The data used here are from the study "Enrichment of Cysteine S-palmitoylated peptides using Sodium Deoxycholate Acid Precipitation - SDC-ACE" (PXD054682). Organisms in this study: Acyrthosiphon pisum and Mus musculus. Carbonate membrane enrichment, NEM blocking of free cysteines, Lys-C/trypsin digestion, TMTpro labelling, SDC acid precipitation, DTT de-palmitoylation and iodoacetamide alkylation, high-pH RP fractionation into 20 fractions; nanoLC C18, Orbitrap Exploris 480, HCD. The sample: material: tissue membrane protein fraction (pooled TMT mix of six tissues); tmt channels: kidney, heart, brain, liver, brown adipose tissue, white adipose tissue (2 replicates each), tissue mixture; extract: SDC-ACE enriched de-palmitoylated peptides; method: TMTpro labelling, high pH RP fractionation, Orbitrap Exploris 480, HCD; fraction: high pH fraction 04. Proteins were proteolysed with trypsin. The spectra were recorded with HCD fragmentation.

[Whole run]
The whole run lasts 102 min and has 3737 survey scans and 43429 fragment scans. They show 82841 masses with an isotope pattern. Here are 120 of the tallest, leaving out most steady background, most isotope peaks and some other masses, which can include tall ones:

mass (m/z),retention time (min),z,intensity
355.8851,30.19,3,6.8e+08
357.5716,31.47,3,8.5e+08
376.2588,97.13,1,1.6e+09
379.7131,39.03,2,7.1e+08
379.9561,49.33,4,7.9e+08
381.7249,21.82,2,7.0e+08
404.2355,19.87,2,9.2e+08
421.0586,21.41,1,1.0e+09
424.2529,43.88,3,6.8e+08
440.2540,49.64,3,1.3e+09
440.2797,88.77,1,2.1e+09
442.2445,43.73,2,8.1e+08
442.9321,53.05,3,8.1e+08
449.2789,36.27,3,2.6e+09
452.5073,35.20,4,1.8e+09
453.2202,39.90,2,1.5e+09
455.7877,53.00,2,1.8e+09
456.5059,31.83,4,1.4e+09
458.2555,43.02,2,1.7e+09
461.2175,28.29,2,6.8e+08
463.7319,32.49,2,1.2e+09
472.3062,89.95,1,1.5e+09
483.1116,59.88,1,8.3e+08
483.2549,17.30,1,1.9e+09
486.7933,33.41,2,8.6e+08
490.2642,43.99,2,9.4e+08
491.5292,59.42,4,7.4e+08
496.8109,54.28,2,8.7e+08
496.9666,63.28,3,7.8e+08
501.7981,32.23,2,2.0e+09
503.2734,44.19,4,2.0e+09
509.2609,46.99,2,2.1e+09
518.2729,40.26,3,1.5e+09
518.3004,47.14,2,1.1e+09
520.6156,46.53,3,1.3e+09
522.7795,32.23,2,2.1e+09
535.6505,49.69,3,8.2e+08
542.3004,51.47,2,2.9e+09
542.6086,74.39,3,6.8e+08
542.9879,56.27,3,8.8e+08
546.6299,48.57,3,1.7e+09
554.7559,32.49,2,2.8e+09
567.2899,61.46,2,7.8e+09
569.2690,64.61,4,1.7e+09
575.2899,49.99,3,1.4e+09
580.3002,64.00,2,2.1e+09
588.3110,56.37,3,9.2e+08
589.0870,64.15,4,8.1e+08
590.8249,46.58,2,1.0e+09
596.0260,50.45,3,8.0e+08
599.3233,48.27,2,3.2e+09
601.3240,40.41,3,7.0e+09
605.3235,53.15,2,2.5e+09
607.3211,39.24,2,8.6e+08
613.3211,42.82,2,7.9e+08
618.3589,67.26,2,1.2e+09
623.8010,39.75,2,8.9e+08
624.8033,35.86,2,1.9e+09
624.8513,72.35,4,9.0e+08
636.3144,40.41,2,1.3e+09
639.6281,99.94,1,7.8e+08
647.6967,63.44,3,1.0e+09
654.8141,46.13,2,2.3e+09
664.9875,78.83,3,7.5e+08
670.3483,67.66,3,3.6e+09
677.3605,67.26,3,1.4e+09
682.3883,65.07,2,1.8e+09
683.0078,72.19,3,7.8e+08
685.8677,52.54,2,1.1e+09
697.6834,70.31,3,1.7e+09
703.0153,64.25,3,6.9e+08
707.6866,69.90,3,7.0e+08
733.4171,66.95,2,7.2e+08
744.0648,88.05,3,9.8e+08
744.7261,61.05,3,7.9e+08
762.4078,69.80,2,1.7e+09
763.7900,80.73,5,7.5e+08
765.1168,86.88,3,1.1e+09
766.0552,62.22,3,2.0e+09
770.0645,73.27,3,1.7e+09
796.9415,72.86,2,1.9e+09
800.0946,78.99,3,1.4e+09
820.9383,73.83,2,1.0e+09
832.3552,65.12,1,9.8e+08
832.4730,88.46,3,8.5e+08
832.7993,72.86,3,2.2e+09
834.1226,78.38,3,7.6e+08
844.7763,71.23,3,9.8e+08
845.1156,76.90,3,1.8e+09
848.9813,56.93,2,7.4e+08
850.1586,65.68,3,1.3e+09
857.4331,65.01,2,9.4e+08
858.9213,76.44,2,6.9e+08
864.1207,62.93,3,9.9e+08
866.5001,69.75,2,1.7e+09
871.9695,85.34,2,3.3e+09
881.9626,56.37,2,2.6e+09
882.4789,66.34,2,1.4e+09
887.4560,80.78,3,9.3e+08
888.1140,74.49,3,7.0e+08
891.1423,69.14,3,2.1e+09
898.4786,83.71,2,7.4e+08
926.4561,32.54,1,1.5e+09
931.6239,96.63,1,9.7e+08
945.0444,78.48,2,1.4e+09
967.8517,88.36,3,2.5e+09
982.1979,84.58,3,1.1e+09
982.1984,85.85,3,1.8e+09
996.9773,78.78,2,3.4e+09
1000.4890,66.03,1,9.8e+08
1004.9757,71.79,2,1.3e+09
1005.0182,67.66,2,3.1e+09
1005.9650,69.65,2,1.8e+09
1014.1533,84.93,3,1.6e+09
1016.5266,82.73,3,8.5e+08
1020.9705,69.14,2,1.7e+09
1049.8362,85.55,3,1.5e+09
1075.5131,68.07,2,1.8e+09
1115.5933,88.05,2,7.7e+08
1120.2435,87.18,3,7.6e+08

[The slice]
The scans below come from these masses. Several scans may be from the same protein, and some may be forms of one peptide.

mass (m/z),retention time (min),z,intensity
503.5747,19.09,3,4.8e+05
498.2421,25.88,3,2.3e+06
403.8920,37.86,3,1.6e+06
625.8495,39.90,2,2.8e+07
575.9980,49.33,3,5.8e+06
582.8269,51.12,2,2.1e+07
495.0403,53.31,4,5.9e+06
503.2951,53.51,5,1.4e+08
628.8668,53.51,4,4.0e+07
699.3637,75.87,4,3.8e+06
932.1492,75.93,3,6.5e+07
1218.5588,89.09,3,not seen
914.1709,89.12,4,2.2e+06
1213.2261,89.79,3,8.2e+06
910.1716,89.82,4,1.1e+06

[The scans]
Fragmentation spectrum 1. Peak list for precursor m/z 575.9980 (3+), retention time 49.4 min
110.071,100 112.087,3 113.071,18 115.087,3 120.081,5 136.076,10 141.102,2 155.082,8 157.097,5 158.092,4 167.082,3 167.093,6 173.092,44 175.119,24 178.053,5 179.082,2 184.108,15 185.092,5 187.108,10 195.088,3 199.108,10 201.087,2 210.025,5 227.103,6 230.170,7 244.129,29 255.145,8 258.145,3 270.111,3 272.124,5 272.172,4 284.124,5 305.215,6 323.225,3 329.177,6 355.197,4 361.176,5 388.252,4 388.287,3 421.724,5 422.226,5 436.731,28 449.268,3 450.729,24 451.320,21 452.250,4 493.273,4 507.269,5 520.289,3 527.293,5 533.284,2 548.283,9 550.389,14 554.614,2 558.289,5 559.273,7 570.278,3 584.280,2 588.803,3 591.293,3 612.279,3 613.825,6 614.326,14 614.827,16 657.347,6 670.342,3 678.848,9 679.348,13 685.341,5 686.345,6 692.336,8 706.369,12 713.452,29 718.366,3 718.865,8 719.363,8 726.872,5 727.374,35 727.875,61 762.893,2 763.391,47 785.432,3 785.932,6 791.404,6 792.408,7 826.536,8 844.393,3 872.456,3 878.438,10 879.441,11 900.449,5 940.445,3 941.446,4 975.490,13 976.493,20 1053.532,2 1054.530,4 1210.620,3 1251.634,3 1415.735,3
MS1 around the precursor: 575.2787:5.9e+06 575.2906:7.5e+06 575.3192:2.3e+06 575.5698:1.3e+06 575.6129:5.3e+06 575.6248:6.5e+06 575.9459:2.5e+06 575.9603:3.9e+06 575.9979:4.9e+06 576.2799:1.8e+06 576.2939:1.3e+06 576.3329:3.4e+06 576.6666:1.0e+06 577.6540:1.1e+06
Peptide call: (tmtpro)-GSQEGHIYVK(tmtpro) (99%)
Matched peaks: 110.071 immonium H, 763.391 b5+, 713.452 y3+, 450.729 b6++, 451.320 y1+, 550.389 y2+, 706.369 b4+, 136.076 immonium Y, 826.536 y4+, 305.215 intact tag, 900.449 b6+, 507.269 b7++, 449.268 b2+, 872.456 a6+, 588.803 b8++
Likely also present: (tmtpro)-M(ox)C(cam)HPSVDGFTPR (3+), giving 175.119 y1+, 272.172 y2+, 520.289 y4+, 612.279 b2+, 692.336 y6+, 791.404 y7+, 878.438 y8+, 975.490 y9+

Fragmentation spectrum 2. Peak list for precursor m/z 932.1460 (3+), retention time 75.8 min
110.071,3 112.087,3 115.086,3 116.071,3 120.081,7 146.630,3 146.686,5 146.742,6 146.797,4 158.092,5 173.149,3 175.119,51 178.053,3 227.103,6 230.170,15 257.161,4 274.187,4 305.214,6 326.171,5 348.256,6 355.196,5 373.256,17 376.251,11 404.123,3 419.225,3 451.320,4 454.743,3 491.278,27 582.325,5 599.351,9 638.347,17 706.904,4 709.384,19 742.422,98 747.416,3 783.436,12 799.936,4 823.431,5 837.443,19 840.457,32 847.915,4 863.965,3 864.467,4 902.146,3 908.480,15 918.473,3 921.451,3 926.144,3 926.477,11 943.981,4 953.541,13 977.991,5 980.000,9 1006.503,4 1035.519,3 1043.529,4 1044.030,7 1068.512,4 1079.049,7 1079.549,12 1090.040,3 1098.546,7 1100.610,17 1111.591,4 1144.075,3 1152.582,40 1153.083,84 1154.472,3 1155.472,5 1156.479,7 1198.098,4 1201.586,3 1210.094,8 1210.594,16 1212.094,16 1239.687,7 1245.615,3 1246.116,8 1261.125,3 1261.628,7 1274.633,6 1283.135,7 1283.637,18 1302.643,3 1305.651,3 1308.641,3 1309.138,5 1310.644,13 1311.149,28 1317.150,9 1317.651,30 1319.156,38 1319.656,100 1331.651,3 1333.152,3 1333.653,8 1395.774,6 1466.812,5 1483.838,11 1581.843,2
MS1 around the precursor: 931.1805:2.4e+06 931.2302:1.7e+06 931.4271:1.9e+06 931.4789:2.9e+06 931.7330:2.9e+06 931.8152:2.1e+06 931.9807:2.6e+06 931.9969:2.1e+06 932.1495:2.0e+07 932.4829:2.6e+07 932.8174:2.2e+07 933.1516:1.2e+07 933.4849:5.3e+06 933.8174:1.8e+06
Peptide call: (tmtpro)-ADFAQAC(cam)QDAGVRFIGPSPEVVR (99%)
Matched peaks: 742.422 y14++, 1153.083 y21++ M+1, 175.119 y1+, 1152.582 y21++, 840.457 y8+, 491.278 b2+, 837.443 b5+, 709.384 b4+, 1100.610 y10+, 373.256 y3+, 638.347 b3+, 1210.594 y22++ M+1, 908.480 b6+, 953.541 y9+, 783.436 y7+, 1079.549 y20++ M+1, 1483.838 y14+, 376.251 b1+, 926.477 prec-NH3+++, 599.351 y5+, 1210.094 y22++, 1239.687 y11-NH3+, 120.081 immonium F, 1044.030 y19++ M+1, 1261.628 b21++ M+1, 1079.049 y20++, 1098.546 b18++, 305.214 intact tag, 227.103 PE internal, 348.256 a1+, 1395.774 y13-NH3+, 1466.812 y14-NH3+, 977.991 b15++, 158.092 y1-NH3+, 823.431 y8-NH3+, 582.325 y5-NH3+, 326.171 PEV internal, 355.196 IGPS internal, 1068.512 b7+, 257.161 y2-NH3+, 1006.503 b16++, 274.187 y2+, 847.915 b13++, 1043.529 y19++, 943.981 y17++, 799.936 y15++, 864.467 y16++ M+1, 706.904 y13++, 404.123 C(cam)QD internal, 921.451 b14++, 926.144 prec-H2O+++, 112.087 immonium R-NH3, 1261.125 b21++, 1201.586 y22-NH3++, 863.965 y16++, 1144.075 y21-NH3++, 1090.040 b18-NH3++, 1581.843 y15-NH3+

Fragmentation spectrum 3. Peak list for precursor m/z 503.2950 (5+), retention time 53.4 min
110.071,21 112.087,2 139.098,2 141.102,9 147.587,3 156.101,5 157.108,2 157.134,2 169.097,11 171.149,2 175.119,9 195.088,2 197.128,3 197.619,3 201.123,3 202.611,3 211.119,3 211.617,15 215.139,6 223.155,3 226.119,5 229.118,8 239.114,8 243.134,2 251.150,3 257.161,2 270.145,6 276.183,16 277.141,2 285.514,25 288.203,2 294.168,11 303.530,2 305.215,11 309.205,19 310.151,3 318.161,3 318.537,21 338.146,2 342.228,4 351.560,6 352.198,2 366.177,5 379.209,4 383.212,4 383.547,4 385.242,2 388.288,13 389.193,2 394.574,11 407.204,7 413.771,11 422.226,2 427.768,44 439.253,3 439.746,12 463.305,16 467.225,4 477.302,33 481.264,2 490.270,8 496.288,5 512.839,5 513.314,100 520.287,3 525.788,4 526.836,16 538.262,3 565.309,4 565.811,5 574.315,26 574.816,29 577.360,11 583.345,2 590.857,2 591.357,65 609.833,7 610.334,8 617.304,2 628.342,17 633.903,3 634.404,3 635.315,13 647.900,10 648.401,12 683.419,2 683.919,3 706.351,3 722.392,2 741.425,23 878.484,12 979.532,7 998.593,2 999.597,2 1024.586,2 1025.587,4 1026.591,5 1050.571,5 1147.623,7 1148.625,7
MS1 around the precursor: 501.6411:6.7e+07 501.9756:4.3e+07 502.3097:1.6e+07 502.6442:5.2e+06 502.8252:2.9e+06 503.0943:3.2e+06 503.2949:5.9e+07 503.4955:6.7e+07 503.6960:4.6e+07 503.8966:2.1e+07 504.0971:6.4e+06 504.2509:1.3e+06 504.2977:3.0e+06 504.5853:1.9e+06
Peptide call: RHQK(tmtpro)VVEIAPATHLDPQLR (99%)
Matched peaks: 513.314 y4+, 591.357 b7++, 427.768 b4++, 477.302 b5++, 574.816 y10++ M+1, 574.315 y10++, 285.514 b4+++, 741.425 y6+, 110.071 immonium H, 318.537 b5+++, 628.342 y5+, 526.836 b6++, 211.617 b3++, 635.315 PATHLD internal, 878.484 y7+, 439.746 y7++, 648.401 b8++ M+1, 169.097 AP internal, 394.574 b7+++, 294.168 b2+, 305.215 intact tag, 647.900 b8++, 141.102 AP-CO internal, 175.119 y1+, 490.270 y8++, 610.334 y5-H2O+, 239.114 TH internal, 229.118 VE internal, 1148.625 y10+ M+1, 979.532 y8+, 1147.623 y10+, 407.204 PATH internal, 609.833 y11++, 215.139 EI-CO internal, 351.560 b6+++, 270.145 PAT internal, 565.811 y10-H2O++ M+1, 1050.571 y9+, 226.119 PQ internal, 366.177 HLD internal, 496.288 y4-NH3+, 467.225 THLD internal, 525.788 y9++, 565.309 y10-H2O++, 383.547 y10+++ M+1, 383.212 y10+++, 683.919 b9++ M+1, 251.150 HL internal, 520.287 PATHL internal, 147.587 b2++, 201.123 VE-CO internal, 223.155 HL-CO internal, 211.119 TH-CO internal, 202.611 b3-H2O++, 310.151 ATH internal, 422.226 b3+, 112.087 immonium R-NH3, 157.108 y1-H2O+, 277.141 b2-NH3+, 257.161 y4++, 683.419 b9++, 481.264 y8-H2O++, 352.198 THL internal, 243.134 EI internal, 288.203 y2+

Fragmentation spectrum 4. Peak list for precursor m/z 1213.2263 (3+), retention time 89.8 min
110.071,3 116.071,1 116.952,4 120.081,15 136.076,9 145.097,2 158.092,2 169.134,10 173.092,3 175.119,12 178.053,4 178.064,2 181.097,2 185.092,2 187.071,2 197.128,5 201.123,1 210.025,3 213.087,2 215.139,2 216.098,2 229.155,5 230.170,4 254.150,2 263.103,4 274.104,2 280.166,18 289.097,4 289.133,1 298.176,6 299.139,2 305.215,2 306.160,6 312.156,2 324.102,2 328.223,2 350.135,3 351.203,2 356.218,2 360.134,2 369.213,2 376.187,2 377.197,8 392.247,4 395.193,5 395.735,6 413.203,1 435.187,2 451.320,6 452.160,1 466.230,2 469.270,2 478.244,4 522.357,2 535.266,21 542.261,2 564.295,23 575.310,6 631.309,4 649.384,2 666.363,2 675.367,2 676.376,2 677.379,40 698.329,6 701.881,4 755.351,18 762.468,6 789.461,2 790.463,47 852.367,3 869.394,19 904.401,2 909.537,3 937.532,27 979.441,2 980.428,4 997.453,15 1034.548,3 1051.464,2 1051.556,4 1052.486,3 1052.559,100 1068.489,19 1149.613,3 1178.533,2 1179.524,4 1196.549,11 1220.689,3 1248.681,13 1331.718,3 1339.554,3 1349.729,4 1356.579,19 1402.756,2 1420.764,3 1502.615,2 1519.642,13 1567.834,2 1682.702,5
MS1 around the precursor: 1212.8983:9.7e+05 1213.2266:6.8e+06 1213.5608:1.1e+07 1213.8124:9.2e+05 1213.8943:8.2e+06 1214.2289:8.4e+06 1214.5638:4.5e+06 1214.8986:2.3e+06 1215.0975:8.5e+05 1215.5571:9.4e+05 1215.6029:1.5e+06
Peptide call: (tmtpro)-SGDLIFDPVTAFDSGEYYC(cam)QAQNGYGTAMR (99%)
Matched peaks: 1052.559 b7+, 790.463 b5+, 677.379 b4+, 937.532 b6+, 564.295 b3+, 535.266 y5+, 1356.579 y12+, 1068.489 y10+, 869.394 y8+, 280.166 PVT-H2O internal, 755.351 y7+, 997.453 y9+, 120.081 immonium F, 1519.642 y13+, 1248.681 b9+, 175.119 y1+, 1196.549 y11+, 169.134 PV-CO internal, 136.076 immonium Y, 377.197 y3+, 298.176 PVT internal, 306.160 y2+, 762.468 a5+, 698.329 y6+, 197.128 PV internal, 1682.702 y14+, 631.309 PVTAFD internal, 980.428 y9-NH3+, 289.097 C(cam)Q internal, 263.103 FD internal, 392.247 b1+, 1179.524 y11-NH3+, 478.244 y4+, 1349.729 b10+, 1149.613 b8+, 1331.718 b10-H2O+, 1420.764 b11+, 1339.554 y12-NH3+, 852.367 y8-NH3+, 173.092 TA internal, 909.537 a6+, 350.135 FDS internal, 1034.548 b7-H2O+, 1220.689 a9+, 305.215 intact tag, 1502.615 y13-NH3+, 435.187 TAFD internal, 1402.756 b11-H2O+, 274.104 SGE internal, 360.134 C(cam)QA internal, 1051.464 y10-NH3+, 369.213 PVTA internal, 324.102 YC(cam) internal, 312.156 DPV internal, 649.384 a4+, 185.092 DP-CO internal, 145.097 TA-CO internal, 187.071 GE internal, 376.187 IFD internal, 979.441 y9-H2O+, 213.087 DP internal, 1567.834 b12+, 158.092 y1-NH3+, 1178.533 y11-H2O+, 289.133 y2-NH3+, 452.160 YC(cam)Q internal, 413.203 DPVT internal, 201.123 VT internal

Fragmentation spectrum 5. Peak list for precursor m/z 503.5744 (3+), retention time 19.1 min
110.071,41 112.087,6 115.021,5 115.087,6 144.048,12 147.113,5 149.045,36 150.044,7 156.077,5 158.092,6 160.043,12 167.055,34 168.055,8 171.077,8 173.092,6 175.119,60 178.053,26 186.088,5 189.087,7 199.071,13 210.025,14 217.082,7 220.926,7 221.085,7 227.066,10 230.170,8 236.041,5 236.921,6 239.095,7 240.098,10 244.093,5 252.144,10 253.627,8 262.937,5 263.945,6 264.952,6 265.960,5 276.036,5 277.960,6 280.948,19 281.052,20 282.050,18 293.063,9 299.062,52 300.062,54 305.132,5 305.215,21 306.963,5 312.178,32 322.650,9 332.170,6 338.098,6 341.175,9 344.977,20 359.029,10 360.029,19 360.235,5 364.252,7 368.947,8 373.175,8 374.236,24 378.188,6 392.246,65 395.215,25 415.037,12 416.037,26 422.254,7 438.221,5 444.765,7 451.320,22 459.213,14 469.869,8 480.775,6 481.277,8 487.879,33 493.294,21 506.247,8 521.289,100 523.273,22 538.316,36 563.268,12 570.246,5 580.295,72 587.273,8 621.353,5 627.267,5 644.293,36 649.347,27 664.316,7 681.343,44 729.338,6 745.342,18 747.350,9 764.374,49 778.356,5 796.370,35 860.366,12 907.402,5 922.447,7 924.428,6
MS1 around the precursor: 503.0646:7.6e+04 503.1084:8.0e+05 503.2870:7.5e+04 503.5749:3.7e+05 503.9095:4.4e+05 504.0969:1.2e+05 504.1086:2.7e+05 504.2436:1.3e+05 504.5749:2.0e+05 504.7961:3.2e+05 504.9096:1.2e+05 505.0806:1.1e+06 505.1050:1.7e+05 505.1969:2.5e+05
Peptide call: (tmtpro)-SEQDTGQM(ox)HR (99%)
Matched peaks: 521.289 b2+, 580.295 y5-CH4SO+, 392.246 b1+, 175.119 y1+, 764.374 b4+, 681.343 y6-CH4SO+, 110.071 immonium H, 644.293 y5+, 796.370 y7-CH4SO+, 312.178 y2+, 649.347 b3+, 395.215 y3-CH4SO+, 523.273 y4-CH4SO+, 493.294 a2+, 305.215 intact tag, 745.342 y6+, 459.213 y3+, 860.366 y7+, 341.175 y6-CH4SO++, 747.350 b4-NH3+, 322.650 y5++, 373.175 y6++, 587.273 y4+, 922.447 b6+, 364.252 a1+, 158.092 y1-NH3+, 112.087 immonium R-NH3, 924.428 y8-CH4SO+, 627.267 y5-NH3+, 621.353 a3+, 570.246 y4-NH3+

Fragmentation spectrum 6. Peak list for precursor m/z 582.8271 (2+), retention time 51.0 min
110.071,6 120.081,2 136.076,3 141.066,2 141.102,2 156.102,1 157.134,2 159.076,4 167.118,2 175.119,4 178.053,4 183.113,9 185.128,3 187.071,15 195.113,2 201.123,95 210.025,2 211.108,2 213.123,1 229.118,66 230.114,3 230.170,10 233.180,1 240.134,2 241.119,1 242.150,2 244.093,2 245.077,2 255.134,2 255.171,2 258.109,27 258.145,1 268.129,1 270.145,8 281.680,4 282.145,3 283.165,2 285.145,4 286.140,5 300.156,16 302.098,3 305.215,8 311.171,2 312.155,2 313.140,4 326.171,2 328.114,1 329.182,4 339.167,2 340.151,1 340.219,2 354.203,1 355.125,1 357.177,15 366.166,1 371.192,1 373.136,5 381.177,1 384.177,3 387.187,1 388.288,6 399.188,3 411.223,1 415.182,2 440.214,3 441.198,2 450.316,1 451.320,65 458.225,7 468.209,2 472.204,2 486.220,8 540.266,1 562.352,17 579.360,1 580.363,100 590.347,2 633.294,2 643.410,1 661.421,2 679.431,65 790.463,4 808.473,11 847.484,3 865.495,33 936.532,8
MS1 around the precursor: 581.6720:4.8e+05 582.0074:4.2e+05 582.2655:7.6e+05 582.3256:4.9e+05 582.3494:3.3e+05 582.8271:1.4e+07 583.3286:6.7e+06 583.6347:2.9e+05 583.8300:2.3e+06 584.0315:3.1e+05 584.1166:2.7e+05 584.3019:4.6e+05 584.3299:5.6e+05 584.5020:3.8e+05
Peptide call: DLAGEVEK(tmtpro) (99%)
Matched peaks: 580.363 y2+, 201.123 a2+, 229.118 b2+, 679.431 y3+, 451.320 y1+, 865.495 y5+, 258.109 AGE internal, 562.352 y2-H2O+, 300.156 b3+, 187.071 GE internal, 357.177 b4+, 808.473 y4+, 936.532 y6+, 486.220 b5+, 305.215 intact tag, 458.225 a5+, 286.140 GEV internal, 329.182 a4+, 159.076 GE-CO internal, 790.463 y4-H2O+, 847.484 y5-H2O+, 282.145 b3-H2O+, 185.128 LA internal, 211.108 b2-H2O+, 468.209 b5-H2O+, 415.182 GEVE internal, 157.134 LA-CO internal, 339.167 b4-H2O+, 661.421 y3-H2O+, 242.150 LAG internal, 371.192 LAGE internal, 268.129 GEV-H2O internal

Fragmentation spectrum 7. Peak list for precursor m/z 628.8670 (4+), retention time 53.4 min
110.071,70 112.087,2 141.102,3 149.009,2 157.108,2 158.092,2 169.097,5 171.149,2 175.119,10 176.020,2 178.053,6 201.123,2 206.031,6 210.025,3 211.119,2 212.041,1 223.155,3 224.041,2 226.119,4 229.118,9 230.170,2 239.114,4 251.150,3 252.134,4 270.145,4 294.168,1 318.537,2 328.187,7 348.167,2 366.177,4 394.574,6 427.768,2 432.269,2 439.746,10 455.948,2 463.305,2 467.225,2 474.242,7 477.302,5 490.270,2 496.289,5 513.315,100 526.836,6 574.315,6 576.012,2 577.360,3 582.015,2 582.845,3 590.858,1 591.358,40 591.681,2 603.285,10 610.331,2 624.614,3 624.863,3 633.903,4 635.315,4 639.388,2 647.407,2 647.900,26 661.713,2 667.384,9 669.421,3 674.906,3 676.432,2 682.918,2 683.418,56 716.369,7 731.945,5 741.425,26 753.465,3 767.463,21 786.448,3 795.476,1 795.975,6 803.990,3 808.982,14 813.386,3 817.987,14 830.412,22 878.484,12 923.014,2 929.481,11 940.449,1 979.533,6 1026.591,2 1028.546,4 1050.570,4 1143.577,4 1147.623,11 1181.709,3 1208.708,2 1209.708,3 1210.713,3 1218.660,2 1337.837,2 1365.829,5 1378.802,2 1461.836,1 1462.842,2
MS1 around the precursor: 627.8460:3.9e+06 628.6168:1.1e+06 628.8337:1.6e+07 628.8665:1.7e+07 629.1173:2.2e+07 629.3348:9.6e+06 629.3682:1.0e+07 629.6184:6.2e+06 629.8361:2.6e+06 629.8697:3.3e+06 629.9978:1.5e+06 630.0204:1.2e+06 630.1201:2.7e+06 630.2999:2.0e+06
Same neutral mass as scan 3, in a different charge state and at about the same time. Recurring here: that scan's y6+, y7+, y7++, y8+, y8++, y9+, y10+ and y10++.
Peptide call: RHQK(tmtpro)VVEIAPATHLDPQLR (99%)
Matched peaks: 513.315 y4+, 110.071 immonium H, 683.418 b9++, 591.358 b7++, 647.900 b8++, 741.425 y6+, 767.463 b11++, 808.982 b12-H2O++, 817.987 b12++, 878.484 y7+, 1147.623 y10+, 439.746 y7++, 175.119 y1+, 667.384 b15+++, 229.118 VE internal, 328.187 VVE internal, 574.315 y10++, 979.533 y8+, 526.836 b6++, 394.574 b7+++, 169.097 AP internal, 1365.829 b9+, 731.945 b10++, 477.302 b5++, 496.289 y4-NH3+, 226.119 PQ internal, 1050.570 y9+, 366.177 HLD internal, 635.315 PATHLD internal, 239.114 TH internal, 252.134 PAT-H2O internal, 270.145 PAT internal, 674.906 b9-NH3++, 251.150 HL internal, 141.102 AP-CO internal, 624.614 prec-NH3++++, 223.155 HL-CO internal, 1181.709 b7+, 624.863 prec-NH3++++ M+1, 582.845 b7-NH3++, 490.270 y8++, 201.123 VE-CO internal, 157.108 y1-H2O+, 1218.660 y11+, 467.225 THLD internal, 432.269 b8+++, 158.092 y1-NH3+, 427.768 b4++, 455.948 b9+++, 211.119 TH-CO internal, 318.537 b5+++, 610.331 y5-H2O+, 112.087 immonium R-NH3, 639.388 b8-NH3++, 1337.837 a9+, 294.168 b2+

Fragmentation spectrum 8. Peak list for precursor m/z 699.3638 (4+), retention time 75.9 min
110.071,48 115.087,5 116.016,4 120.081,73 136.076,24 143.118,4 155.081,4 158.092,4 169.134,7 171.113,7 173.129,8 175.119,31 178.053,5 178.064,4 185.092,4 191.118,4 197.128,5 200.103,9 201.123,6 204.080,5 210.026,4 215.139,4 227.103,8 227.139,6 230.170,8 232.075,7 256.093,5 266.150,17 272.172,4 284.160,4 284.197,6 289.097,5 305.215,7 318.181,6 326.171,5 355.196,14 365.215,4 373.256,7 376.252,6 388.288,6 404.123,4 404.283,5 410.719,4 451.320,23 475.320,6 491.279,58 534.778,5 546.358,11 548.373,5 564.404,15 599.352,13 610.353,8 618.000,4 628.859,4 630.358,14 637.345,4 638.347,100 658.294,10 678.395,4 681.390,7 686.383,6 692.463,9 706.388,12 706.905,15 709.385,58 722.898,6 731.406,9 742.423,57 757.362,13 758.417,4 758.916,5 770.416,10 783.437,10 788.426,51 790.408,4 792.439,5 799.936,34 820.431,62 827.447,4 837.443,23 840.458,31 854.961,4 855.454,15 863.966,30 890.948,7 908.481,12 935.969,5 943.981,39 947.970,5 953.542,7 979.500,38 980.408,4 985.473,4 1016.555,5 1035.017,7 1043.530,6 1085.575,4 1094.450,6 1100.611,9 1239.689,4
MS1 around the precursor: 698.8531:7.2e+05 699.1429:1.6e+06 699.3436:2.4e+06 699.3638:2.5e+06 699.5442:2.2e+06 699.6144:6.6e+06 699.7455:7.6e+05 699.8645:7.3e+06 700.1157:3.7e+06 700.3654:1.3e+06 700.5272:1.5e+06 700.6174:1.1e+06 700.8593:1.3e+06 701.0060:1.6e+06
The same neutral mass as scan 2, at another charge and at about the same time. Recurring here: that scan's y9+, y10+, y13++, y14++, y15++, y16++, y17++ and y19++.
Peptide call: (tmtpro)-ADFAQAC(cam)QDAGVRFIGPSPEVVR (99%)
Matched peaks: 638.347 b3+, 120.081 immonium F, 709.385 b4+, 491.279 b2+, 742.423 y14++, 943.981 y17++, 979.500 y18++, 799.936 y15++, 840.458 y8+, 175.119 y1+, 863.966 y16++, 837.443 b5+, 706.905 y13++, 855.454 y16-NH3++, 355.196 IGPS internal, 599.352 y5+, 908.481 b6+, 783.437 y7+, 1100.611 y10+, 200.103 AQ internal, 610.353 a3+, 227.103 PE internal, 373.256 y3+, 171.113 IG internal, 953.542 y9+, 681.390 a4+, 232.075 AC(cam) internal, 305.215 intact tag, 1035.017 y19-NH3++, 1043.530 y19++, 376.252 b1+, 318.181 FIG internal, 686.383 y6+, 326.171 PEV internal, 289.097 C(cam)Q internal, 204.080 AC(cam)-CO internal, 155.081 GP internal, 404.123 C(cam)QD internal, 678.395 y12++, 1239.689 y11-NH3+, 628.859 y11++, 854.961 y16-H2O++, 143.118 IG-CO internal, 158.092 y1-NH3+, 185.092 PS internal

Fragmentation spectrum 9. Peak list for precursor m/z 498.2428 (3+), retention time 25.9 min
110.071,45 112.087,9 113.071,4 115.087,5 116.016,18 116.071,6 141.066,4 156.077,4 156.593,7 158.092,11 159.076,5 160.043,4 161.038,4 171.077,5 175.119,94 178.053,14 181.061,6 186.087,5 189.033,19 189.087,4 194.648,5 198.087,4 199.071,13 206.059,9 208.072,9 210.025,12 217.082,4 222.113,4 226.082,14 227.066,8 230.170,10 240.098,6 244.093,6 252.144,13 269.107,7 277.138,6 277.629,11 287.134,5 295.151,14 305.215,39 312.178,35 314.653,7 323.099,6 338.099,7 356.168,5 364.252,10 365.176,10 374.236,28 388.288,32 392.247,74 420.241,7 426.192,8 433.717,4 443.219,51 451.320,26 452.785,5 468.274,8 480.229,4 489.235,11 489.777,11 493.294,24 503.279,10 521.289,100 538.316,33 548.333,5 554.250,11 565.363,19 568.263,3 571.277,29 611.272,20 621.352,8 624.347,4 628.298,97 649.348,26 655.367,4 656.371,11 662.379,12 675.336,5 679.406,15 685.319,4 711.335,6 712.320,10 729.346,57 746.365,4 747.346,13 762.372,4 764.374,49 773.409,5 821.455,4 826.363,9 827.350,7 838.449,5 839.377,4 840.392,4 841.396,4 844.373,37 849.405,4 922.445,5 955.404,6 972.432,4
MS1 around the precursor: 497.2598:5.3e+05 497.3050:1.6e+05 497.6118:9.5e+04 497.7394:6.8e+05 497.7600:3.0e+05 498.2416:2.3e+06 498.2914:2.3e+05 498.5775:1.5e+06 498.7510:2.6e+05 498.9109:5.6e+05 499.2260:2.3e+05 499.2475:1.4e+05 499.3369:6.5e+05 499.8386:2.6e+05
Compared with scan 5, the neutral mass is about 15.99 Da lighter. Recurring here: scan 5's b1+, b2+, b3+, b4+, b6+, y1+ and y2+. Shifted by that mass, divided by the ion's charge: scan 5's y3+ to 443.219, y4+ to 571.277, y5+ to 628.298, y5++ to 314.653, y6+ to 729.346.
Peptide call: (tmtpro)-SEQDTGQMHR (99%)
Matched peaks: 521.289 b2+, 628.298 y5+, 175.119 y1+, 392.247 b1+, 729.346 y6+, 443.219 y3+, 764.374 b4+, 110.071 immonium H, 305.215 intact tag, 844.373 y7+, 312.178 y2+, 571.277 y4+, 649.348 b3+, 493.294 a2+, 611.272 y5-NH3+, 295.151 y2-NH3+, 199.071 DT-H2O internal, 747.346 b4-NH3+, 277.629 y4-NH3++, 554.250 y4-NH3+, 158.092 y1-NH3+, 503.279 b2-H2O+, 365.176 y6++, 364.252 a1+, 712.320 y6-NH3+, 112.087 immonium R-NH3, 826.363 y7-H2O+, 621.352 a3+, 426.192 y3-NH3+, 314.653 y5++, 269.107 MH internal, 156.593 y2++, 827.350 y7-NH3+, 711.335 y6-H2O+, 955.404 y8-NH3+, 244.093 QD internal, 356.168 y6-H2O++, 186.087 GQ internal, 159.076 TG internal, 922.445 b6+, 287.134 TGQ internal, 189.087 DT-CO internal, 217.082 DT internal, 222.113 y3++, 972.432 y8+, 141.066 TG-H2O internal, 746.365 b4-H2O+

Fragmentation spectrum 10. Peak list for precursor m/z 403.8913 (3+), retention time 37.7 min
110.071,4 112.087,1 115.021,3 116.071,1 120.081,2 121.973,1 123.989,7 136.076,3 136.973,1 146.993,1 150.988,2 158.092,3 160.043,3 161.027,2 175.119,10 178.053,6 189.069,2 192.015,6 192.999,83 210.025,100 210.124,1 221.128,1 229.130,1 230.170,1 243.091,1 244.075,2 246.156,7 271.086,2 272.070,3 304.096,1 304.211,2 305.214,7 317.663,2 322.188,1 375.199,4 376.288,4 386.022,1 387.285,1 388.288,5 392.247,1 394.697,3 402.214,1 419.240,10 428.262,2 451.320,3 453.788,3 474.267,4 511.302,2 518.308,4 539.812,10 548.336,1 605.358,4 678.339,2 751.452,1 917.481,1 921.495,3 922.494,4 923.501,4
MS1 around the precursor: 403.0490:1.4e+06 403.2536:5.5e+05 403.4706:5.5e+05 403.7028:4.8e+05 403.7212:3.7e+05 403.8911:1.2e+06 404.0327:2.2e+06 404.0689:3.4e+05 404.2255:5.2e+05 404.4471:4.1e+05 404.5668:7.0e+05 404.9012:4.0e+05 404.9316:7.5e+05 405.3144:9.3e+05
Peptide call: MGDK(tmtpro)VEAR (90%)
Matched peaks: 539.812 y7++, 175.119 y1+, 305.214 intact tag, 246.156 y2+, 375.199 y3+, 474.267 y4+, 453.788 y5++, 158.092 y1-NH3+, 511.302 y6++, 189.069 b2+, 304.096 b3+, 229.130 y2-NH3+, 112.087 immonium R-NH3

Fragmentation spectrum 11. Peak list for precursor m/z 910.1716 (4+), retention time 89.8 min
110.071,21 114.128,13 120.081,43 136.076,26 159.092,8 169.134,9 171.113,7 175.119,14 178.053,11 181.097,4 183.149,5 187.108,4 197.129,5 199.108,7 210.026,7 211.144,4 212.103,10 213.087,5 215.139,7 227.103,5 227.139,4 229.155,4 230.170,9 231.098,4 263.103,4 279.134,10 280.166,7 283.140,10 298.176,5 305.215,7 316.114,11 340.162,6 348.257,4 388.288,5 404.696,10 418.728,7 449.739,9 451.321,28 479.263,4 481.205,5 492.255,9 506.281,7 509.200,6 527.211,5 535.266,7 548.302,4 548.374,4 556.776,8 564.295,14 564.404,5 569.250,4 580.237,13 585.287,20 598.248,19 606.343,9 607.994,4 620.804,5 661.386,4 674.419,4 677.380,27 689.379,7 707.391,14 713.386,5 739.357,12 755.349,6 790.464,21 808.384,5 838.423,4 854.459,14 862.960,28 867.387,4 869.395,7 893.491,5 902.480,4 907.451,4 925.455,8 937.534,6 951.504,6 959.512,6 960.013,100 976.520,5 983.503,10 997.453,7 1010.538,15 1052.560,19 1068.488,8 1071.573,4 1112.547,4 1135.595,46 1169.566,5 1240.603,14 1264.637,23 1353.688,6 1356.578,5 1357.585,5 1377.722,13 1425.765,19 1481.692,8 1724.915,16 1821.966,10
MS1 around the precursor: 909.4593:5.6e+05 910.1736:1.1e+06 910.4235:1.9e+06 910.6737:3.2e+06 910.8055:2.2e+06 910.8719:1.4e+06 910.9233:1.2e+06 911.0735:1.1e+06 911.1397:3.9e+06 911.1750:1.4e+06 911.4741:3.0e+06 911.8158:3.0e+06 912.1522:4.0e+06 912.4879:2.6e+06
The same neutral mass as scan 4, at another charge and at about the same time. Recurring here: that scan's b7+, y1+, y5+, y7+, y8+, y9+, y10+ and y12+.
Peptide call: (tmtpro)-SGDLIFDPVTAFDSGEYYC(cam)QAQNGYGTAMR (90%)
Matched peaks: 120.081 immonium F, 677.380 b4+, 136.076 immonium Y, 790.464 b5+, 1052.560 b7+, 175.119 y1+, 564.295 b3+, 1068.488 y10+, 869.395 y8+, 305.215 intact tag, 535.266 y5+, 997.453 y9+, 755.349 y7+, 937.534 b6+, 1357.585 y12+ M+1, 1356.578 y12+

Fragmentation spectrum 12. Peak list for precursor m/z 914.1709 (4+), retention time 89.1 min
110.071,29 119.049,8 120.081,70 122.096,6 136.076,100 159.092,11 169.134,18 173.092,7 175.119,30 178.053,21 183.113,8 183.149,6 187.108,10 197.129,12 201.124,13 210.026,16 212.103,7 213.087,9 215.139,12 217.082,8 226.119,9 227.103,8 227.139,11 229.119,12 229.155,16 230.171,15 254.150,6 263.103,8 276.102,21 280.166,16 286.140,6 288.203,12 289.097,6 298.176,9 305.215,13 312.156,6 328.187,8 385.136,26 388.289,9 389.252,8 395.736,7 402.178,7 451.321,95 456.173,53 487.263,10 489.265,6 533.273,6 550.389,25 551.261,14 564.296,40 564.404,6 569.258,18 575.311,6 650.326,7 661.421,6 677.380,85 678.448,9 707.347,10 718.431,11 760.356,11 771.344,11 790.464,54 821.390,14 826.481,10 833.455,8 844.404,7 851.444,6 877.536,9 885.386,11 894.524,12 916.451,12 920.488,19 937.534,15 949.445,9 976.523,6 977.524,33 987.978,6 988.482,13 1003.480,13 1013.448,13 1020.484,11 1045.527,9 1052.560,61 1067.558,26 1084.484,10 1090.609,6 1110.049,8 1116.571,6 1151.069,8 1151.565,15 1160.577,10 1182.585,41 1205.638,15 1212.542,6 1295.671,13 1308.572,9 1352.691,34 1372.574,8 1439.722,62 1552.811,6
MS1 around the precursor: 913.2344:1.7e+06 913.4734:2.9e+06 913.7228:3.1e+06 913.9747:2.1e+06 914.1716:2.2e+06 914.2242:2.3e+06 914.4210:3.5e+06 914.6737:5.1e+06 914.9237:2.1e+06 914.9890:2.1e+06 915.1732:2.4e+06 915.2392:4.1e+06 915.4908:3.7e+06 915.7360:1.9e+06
Compared with scan 11, this peptide measures about 16.00 Da heavier. The peaks in common include that scan's b3+, b4+, b5+, b6+, b7+ and y1+. Moved by the same mass: scan 11's y5+ to 551.261, y7+ to 771.344, y8+ to 885.386, y9+ to 1013.448, y10+ to 1084.484.
Peptide call: (tmtpro)-SGDLIFDPVTAFDSGEYYC(cam)QAQNGYGTAM(ox)R (90%)
Matched peaks: 136.076 immonium Y, 677.380 b4+, 120.081 immonium F, 1052.560 b7+, 790.464 b5+, 456.173 EYY internal, 564.296 b3+, 175.119 y1+, 280.166 PVT-H2O internal, 937.534 b6+, 551.261 y5+, 821.390 y8-CH4SO+, 305.215 intact tag, 1013.448 y9+, 885.386 y8+, 1020.484 y10-CH4SO+, 771.344 y7+, 707.347 y7-CH4SO+, 1084.484 y10+, 487.263 y5-CH4SO+, 949.445 y9-CH4SO+, 298.176 PVT internal, 1308.572 y12-CH4SO+, 1372.574 y12+, 650.326 y6-CH4SO+, 1212.542 y11+, 312.156 DPV internal, 286.140 GDL internal

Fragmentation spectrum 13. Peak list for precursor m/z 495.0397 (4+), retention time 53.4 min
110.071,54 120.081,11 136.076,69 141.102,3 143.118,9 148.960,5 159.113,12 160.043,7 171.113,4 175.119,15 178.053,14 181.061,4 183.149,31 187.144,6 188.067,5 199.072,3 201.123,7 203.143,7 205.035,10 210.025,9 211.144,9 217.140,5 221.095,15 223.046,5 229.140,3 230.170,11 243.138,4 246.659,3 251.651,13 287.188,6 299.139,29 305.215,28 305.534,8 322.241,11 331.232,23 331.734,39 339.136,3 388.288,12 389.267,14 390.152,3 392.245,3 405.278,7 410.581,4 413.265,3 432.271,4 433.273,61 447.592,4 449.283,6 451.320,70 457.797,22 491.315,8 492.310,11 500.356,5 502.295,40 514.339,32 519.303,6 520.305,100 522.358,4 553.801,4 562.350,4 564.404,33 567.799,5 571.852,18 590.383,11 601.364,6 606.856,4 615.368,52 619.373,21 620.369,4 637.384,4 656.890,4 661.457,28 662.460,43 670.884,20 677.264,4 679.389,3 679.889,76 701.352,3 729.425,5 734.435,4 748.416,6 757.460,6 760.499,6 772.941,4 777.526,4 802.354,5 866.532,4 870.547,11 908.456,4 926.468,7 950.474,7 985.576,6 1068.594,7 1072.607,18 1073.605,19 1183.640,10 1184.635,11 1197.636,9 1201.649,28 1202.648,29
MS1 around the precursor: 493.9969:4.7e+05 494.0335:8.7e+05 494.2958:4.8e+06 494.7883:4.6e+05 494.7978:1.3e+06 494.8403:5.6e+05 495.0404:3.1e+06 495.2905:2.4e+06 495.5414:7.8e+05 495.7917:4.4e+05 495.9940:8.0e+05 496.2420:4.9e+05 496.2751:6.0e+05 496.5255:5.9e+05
Peptide call: (tmtpro)-QSVESDIHGLRK(tmtpro) (99%)
Matched peaks: 520.305 b2+, 679.889 y9++, 451.320 y1+, 433.273 b1+, 110.071 immonium H, 615.368 y8++, 502.295 b2-H2O+, 514.339 y6++, 305.215 intact tag, 457.797 y5++, 619.373 b3+, 670.884 y9-H2O++, 571.852 y7++, 389.267 y4++, 492.310 a2+, 143.118 GL-CO internal, 305.534 y5+++, 203.143 y2+++, 950.474 b6+, 405.278 a1+, 449.283 y5-NH3++, 601.364 b3-H2O+, 748.416 b4+, 760.499 y4-NH3+, 729.425 y10++, 772.941 y11++, 171.113 GL internal, 410.581 y8+++, 777.526 y4+, 606.856 y8-NH3++

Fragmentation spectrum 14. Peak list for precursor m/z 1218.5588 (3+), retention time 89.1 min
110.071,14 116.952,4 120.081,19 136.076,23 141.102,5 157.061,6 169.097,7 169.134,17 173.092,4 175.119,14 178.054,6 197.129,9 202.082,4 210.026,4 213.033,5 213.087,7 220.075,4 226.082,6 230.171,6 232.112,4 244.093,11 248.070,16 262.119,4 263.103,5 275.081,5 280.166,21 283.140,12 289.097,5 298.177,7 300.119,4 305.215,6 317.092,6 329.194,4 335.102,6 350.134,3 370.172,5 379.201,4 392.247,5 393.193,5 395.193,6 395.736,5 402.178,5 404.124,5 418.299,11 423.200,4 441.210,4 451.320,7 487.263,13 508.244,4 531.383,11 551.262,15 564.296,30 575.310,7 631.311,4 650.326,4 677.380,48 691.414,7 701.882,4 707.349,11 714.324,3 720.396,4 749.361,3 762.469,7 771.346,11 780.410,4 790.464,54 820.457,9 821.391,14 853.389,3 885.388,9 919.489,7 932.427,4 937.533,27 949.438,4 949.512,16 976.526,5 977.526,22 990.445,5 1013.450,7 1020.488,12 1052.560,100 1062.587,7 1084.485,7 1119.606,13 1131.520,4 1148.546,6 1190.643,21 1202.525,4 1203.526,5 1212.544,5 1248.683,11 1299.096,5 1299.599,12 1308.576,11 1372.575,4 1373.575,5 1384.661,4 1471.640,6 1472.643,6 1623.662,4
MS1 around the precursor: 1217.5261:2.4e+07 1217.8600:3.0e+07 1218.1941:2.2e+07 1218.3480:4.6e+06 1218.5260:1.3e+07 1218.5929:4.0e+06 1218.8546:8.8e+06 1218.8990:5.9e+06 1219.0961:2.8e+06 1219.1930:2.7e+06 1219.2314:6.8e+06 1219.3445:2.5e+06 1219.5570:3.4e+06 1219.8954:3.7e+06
The same neutral mass as scan 12, in a different charge state and at about the same time. Recurring here: scan 12's y1+, y5+, y7+, y8+, y9+, y10+, y11+ and y12+.
Peptide call: (tmtpro)-SGDLIFDPVTAFDSGEYYC(cam)QAQNGYGTAM(ox)R (99%)
Matched peaks: 1052.560 b7+, 790.464 b5+, 677.380 b4+, 564.296 b3+, 937.533 b6+, 136.076 immonium Y, 280.166 PVT-H2O internal, 120.081 immonium F, 169.134 PV-CO internal, 551.262 y5+, 175.119 y1+, 821.391 y8-CH4SO+, 487.263 y5-CH4SO+, 1020.488 y10-CH4SO+, 707.349 y7-CH4SO+, 1248.683 b9+, 771.346 y7+, 1308.576 y12-CH4SO+, 197.129 PV internal, 885.388 y8+, 1084.485 y10+, 1013.450 y9+, 213.087 DP internal, 298.177 PVT internal, 762.469 a5+, 1472.643 y13-CH4SO+ M+1, 305.215 intact tag, 1471.640 y13-CH4SO+, 1148.546 y11-CH4SO+, 289.097 C(cam)Q internal, 392.247 b1+, 393.193 y3+, 1373.575 y12+ M+1, 263.103 FD internal, 1212.544 y11+, 173.092 TA internal, 1372.575 y12+, 329.194 y3-CH4SO+, 631.311 PVTAFD internal, 650.326 y6-CH4SO+, 350.134 FDS internal, 714.324 y6+

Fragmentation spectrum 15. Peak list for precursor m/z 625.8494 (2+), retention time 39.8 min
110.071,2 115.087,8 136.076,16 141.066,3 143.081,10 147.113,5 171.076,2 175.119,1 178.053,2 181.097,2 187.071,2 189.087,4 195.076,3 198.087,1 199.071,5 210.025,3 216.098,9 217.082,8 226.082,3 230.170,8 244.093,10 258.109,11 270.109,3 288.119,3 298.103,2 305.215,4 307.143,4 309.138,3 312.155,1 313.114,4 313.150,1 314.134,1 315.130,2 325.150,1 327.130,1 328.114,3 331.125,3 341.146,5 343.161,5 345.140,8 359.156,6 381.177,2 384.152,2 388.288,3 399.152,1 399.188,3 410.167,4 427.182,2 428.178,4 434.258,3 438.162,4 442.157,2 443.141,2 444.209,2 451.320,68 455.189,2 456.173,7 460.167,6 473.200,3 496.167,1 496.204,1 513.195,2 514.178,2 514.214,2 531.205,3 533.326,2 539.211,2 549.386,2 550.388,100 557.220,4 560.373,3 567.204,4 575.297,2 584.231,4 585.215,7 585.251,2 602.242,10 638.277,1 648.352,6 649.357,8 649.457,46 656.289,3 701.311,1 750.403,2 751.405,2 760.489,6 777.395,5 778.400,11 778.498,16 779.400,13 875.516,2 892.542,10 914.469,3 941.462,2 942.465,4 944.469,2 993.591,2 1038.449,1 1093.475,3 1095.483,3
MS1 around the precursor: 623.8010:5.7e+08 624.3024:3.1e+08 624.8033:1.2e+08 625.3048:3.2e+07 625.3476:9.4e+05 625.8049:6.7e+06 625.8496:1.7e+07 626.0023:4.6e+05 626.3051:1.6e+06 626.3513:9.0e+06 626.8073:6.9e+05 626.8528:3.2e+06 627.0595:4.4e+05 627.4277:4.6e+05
Peptide call: AADTNEVVK(tmtpro) (99%)
Matched peaks: 550.388 y2+, 451.320 y1+, 649.457 y3+, 778.498 y4+, 258.109 b3+, 244.093 NE internal, 892.542 y5+, 143.081 b2+, 602.242 b6+, 216.098 TN internal, 345.140 TNE internal, 115.087 a2+, 217.082 DT internal, 456.173 b5-NH3+, 585.215 b6-NH3+, 359.156 b4+, 460.167 DTNE internal, 760.489 y4-H2O+, 343.161 NEV internal, 199.071 DT-H2O internal, 341.146 b4-H2O+, 189.087 DT-CO internal, 305.215 intact tag, 313.114 DTN-H2O internal, 584.231 b6-H2O+, 288.119 ADT internal, 331.125 DTN internal, 270.109 ADT-H2O internal, 226.082 NE-H2O internal, 473.200 b5+, 455.189 b5-H2O+, 444.209 TNEV internal, 875.516 y5-NH3+, 187.071 AD internal, 993.591 y6+, 198.087 TN-H2O internal, 701.311 b7+, 327.130 TNE-H2O internal, 325.150 NEV-H2O internal

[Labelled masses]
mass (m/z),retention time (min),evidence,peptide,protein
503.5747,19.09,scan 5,(tmtpro)-SEQDTGQM(ox)HR,Pc
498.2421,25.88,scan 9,(tmtpro)-SEQDTGQMHR,Pc
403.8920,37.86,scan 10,MGDK(tmtpro)VEAR,Pc
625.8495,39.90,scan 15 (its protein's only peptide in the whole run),AADTNEVVK(tmtpro),Inpp5a (rests on one peptide)
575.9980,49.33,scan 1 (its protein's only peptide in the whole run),(tmtpro)-GSQEGHIYVK(tmtpro),Opalin (rests on one peptide)
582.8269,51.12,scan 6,DLAGEVEK(tmtpro),Ap1g1
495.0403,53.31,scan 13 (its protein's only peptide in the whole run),(tmtpro)-QSVESDIHGLRK(tmtpro),Krt18 (or a close relative) (rests on one peptide)
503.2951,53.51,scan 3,RHQK(tmtpro)VVEIAPATHLDPQLR,Pc
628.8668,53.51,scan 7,RHQK(tmtpro)VVEIAPATHLDPQLR,Pc
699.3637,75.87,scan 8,(tmtpro)-ADFAQAC(cam)QDAGVRFIGPSPEVVR,Pc
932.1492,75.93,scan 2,(tmtpro)-ADFAQAC(cam)QDAGVRFIGPSPEVVR,Pc
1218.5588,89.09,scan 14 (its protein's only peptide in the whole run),(tmtpro)-SGDLIFDPVTAFDSGEYYC(cam)QAQNGYGTAM(ox)R,F11r (rests on one peptide)
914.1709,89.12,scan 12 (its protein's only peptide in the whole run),(tmtpro)-SGDLIFDPVTAFDSGEYYC(cam)QAQNGYGTAM(ox)R,F11r (rests on one peptide)
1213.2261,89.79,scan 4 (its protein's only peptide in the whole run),(tmtpro)-SGDLIFDPVTAFDSGEYYC(cam)QAQNGYGTAMR,F11r (rests on one peptide)
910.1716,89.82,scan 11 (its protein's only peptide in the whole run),(tmtpro)-SGDLIFDPVTAFDSGEYYC(cam)QAQNGYGTAMR,F11r (rests on one peptide)

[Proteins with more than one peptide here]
- Scans 2, 3, 5, 7, 8, 9 and 10: 4 peptides of Pyruvate carboxylase, mitochondrial (Pc, Q05920). These scans cover residues 68-77, 125-147, 149-156 and 270-288 of its 1178 residues.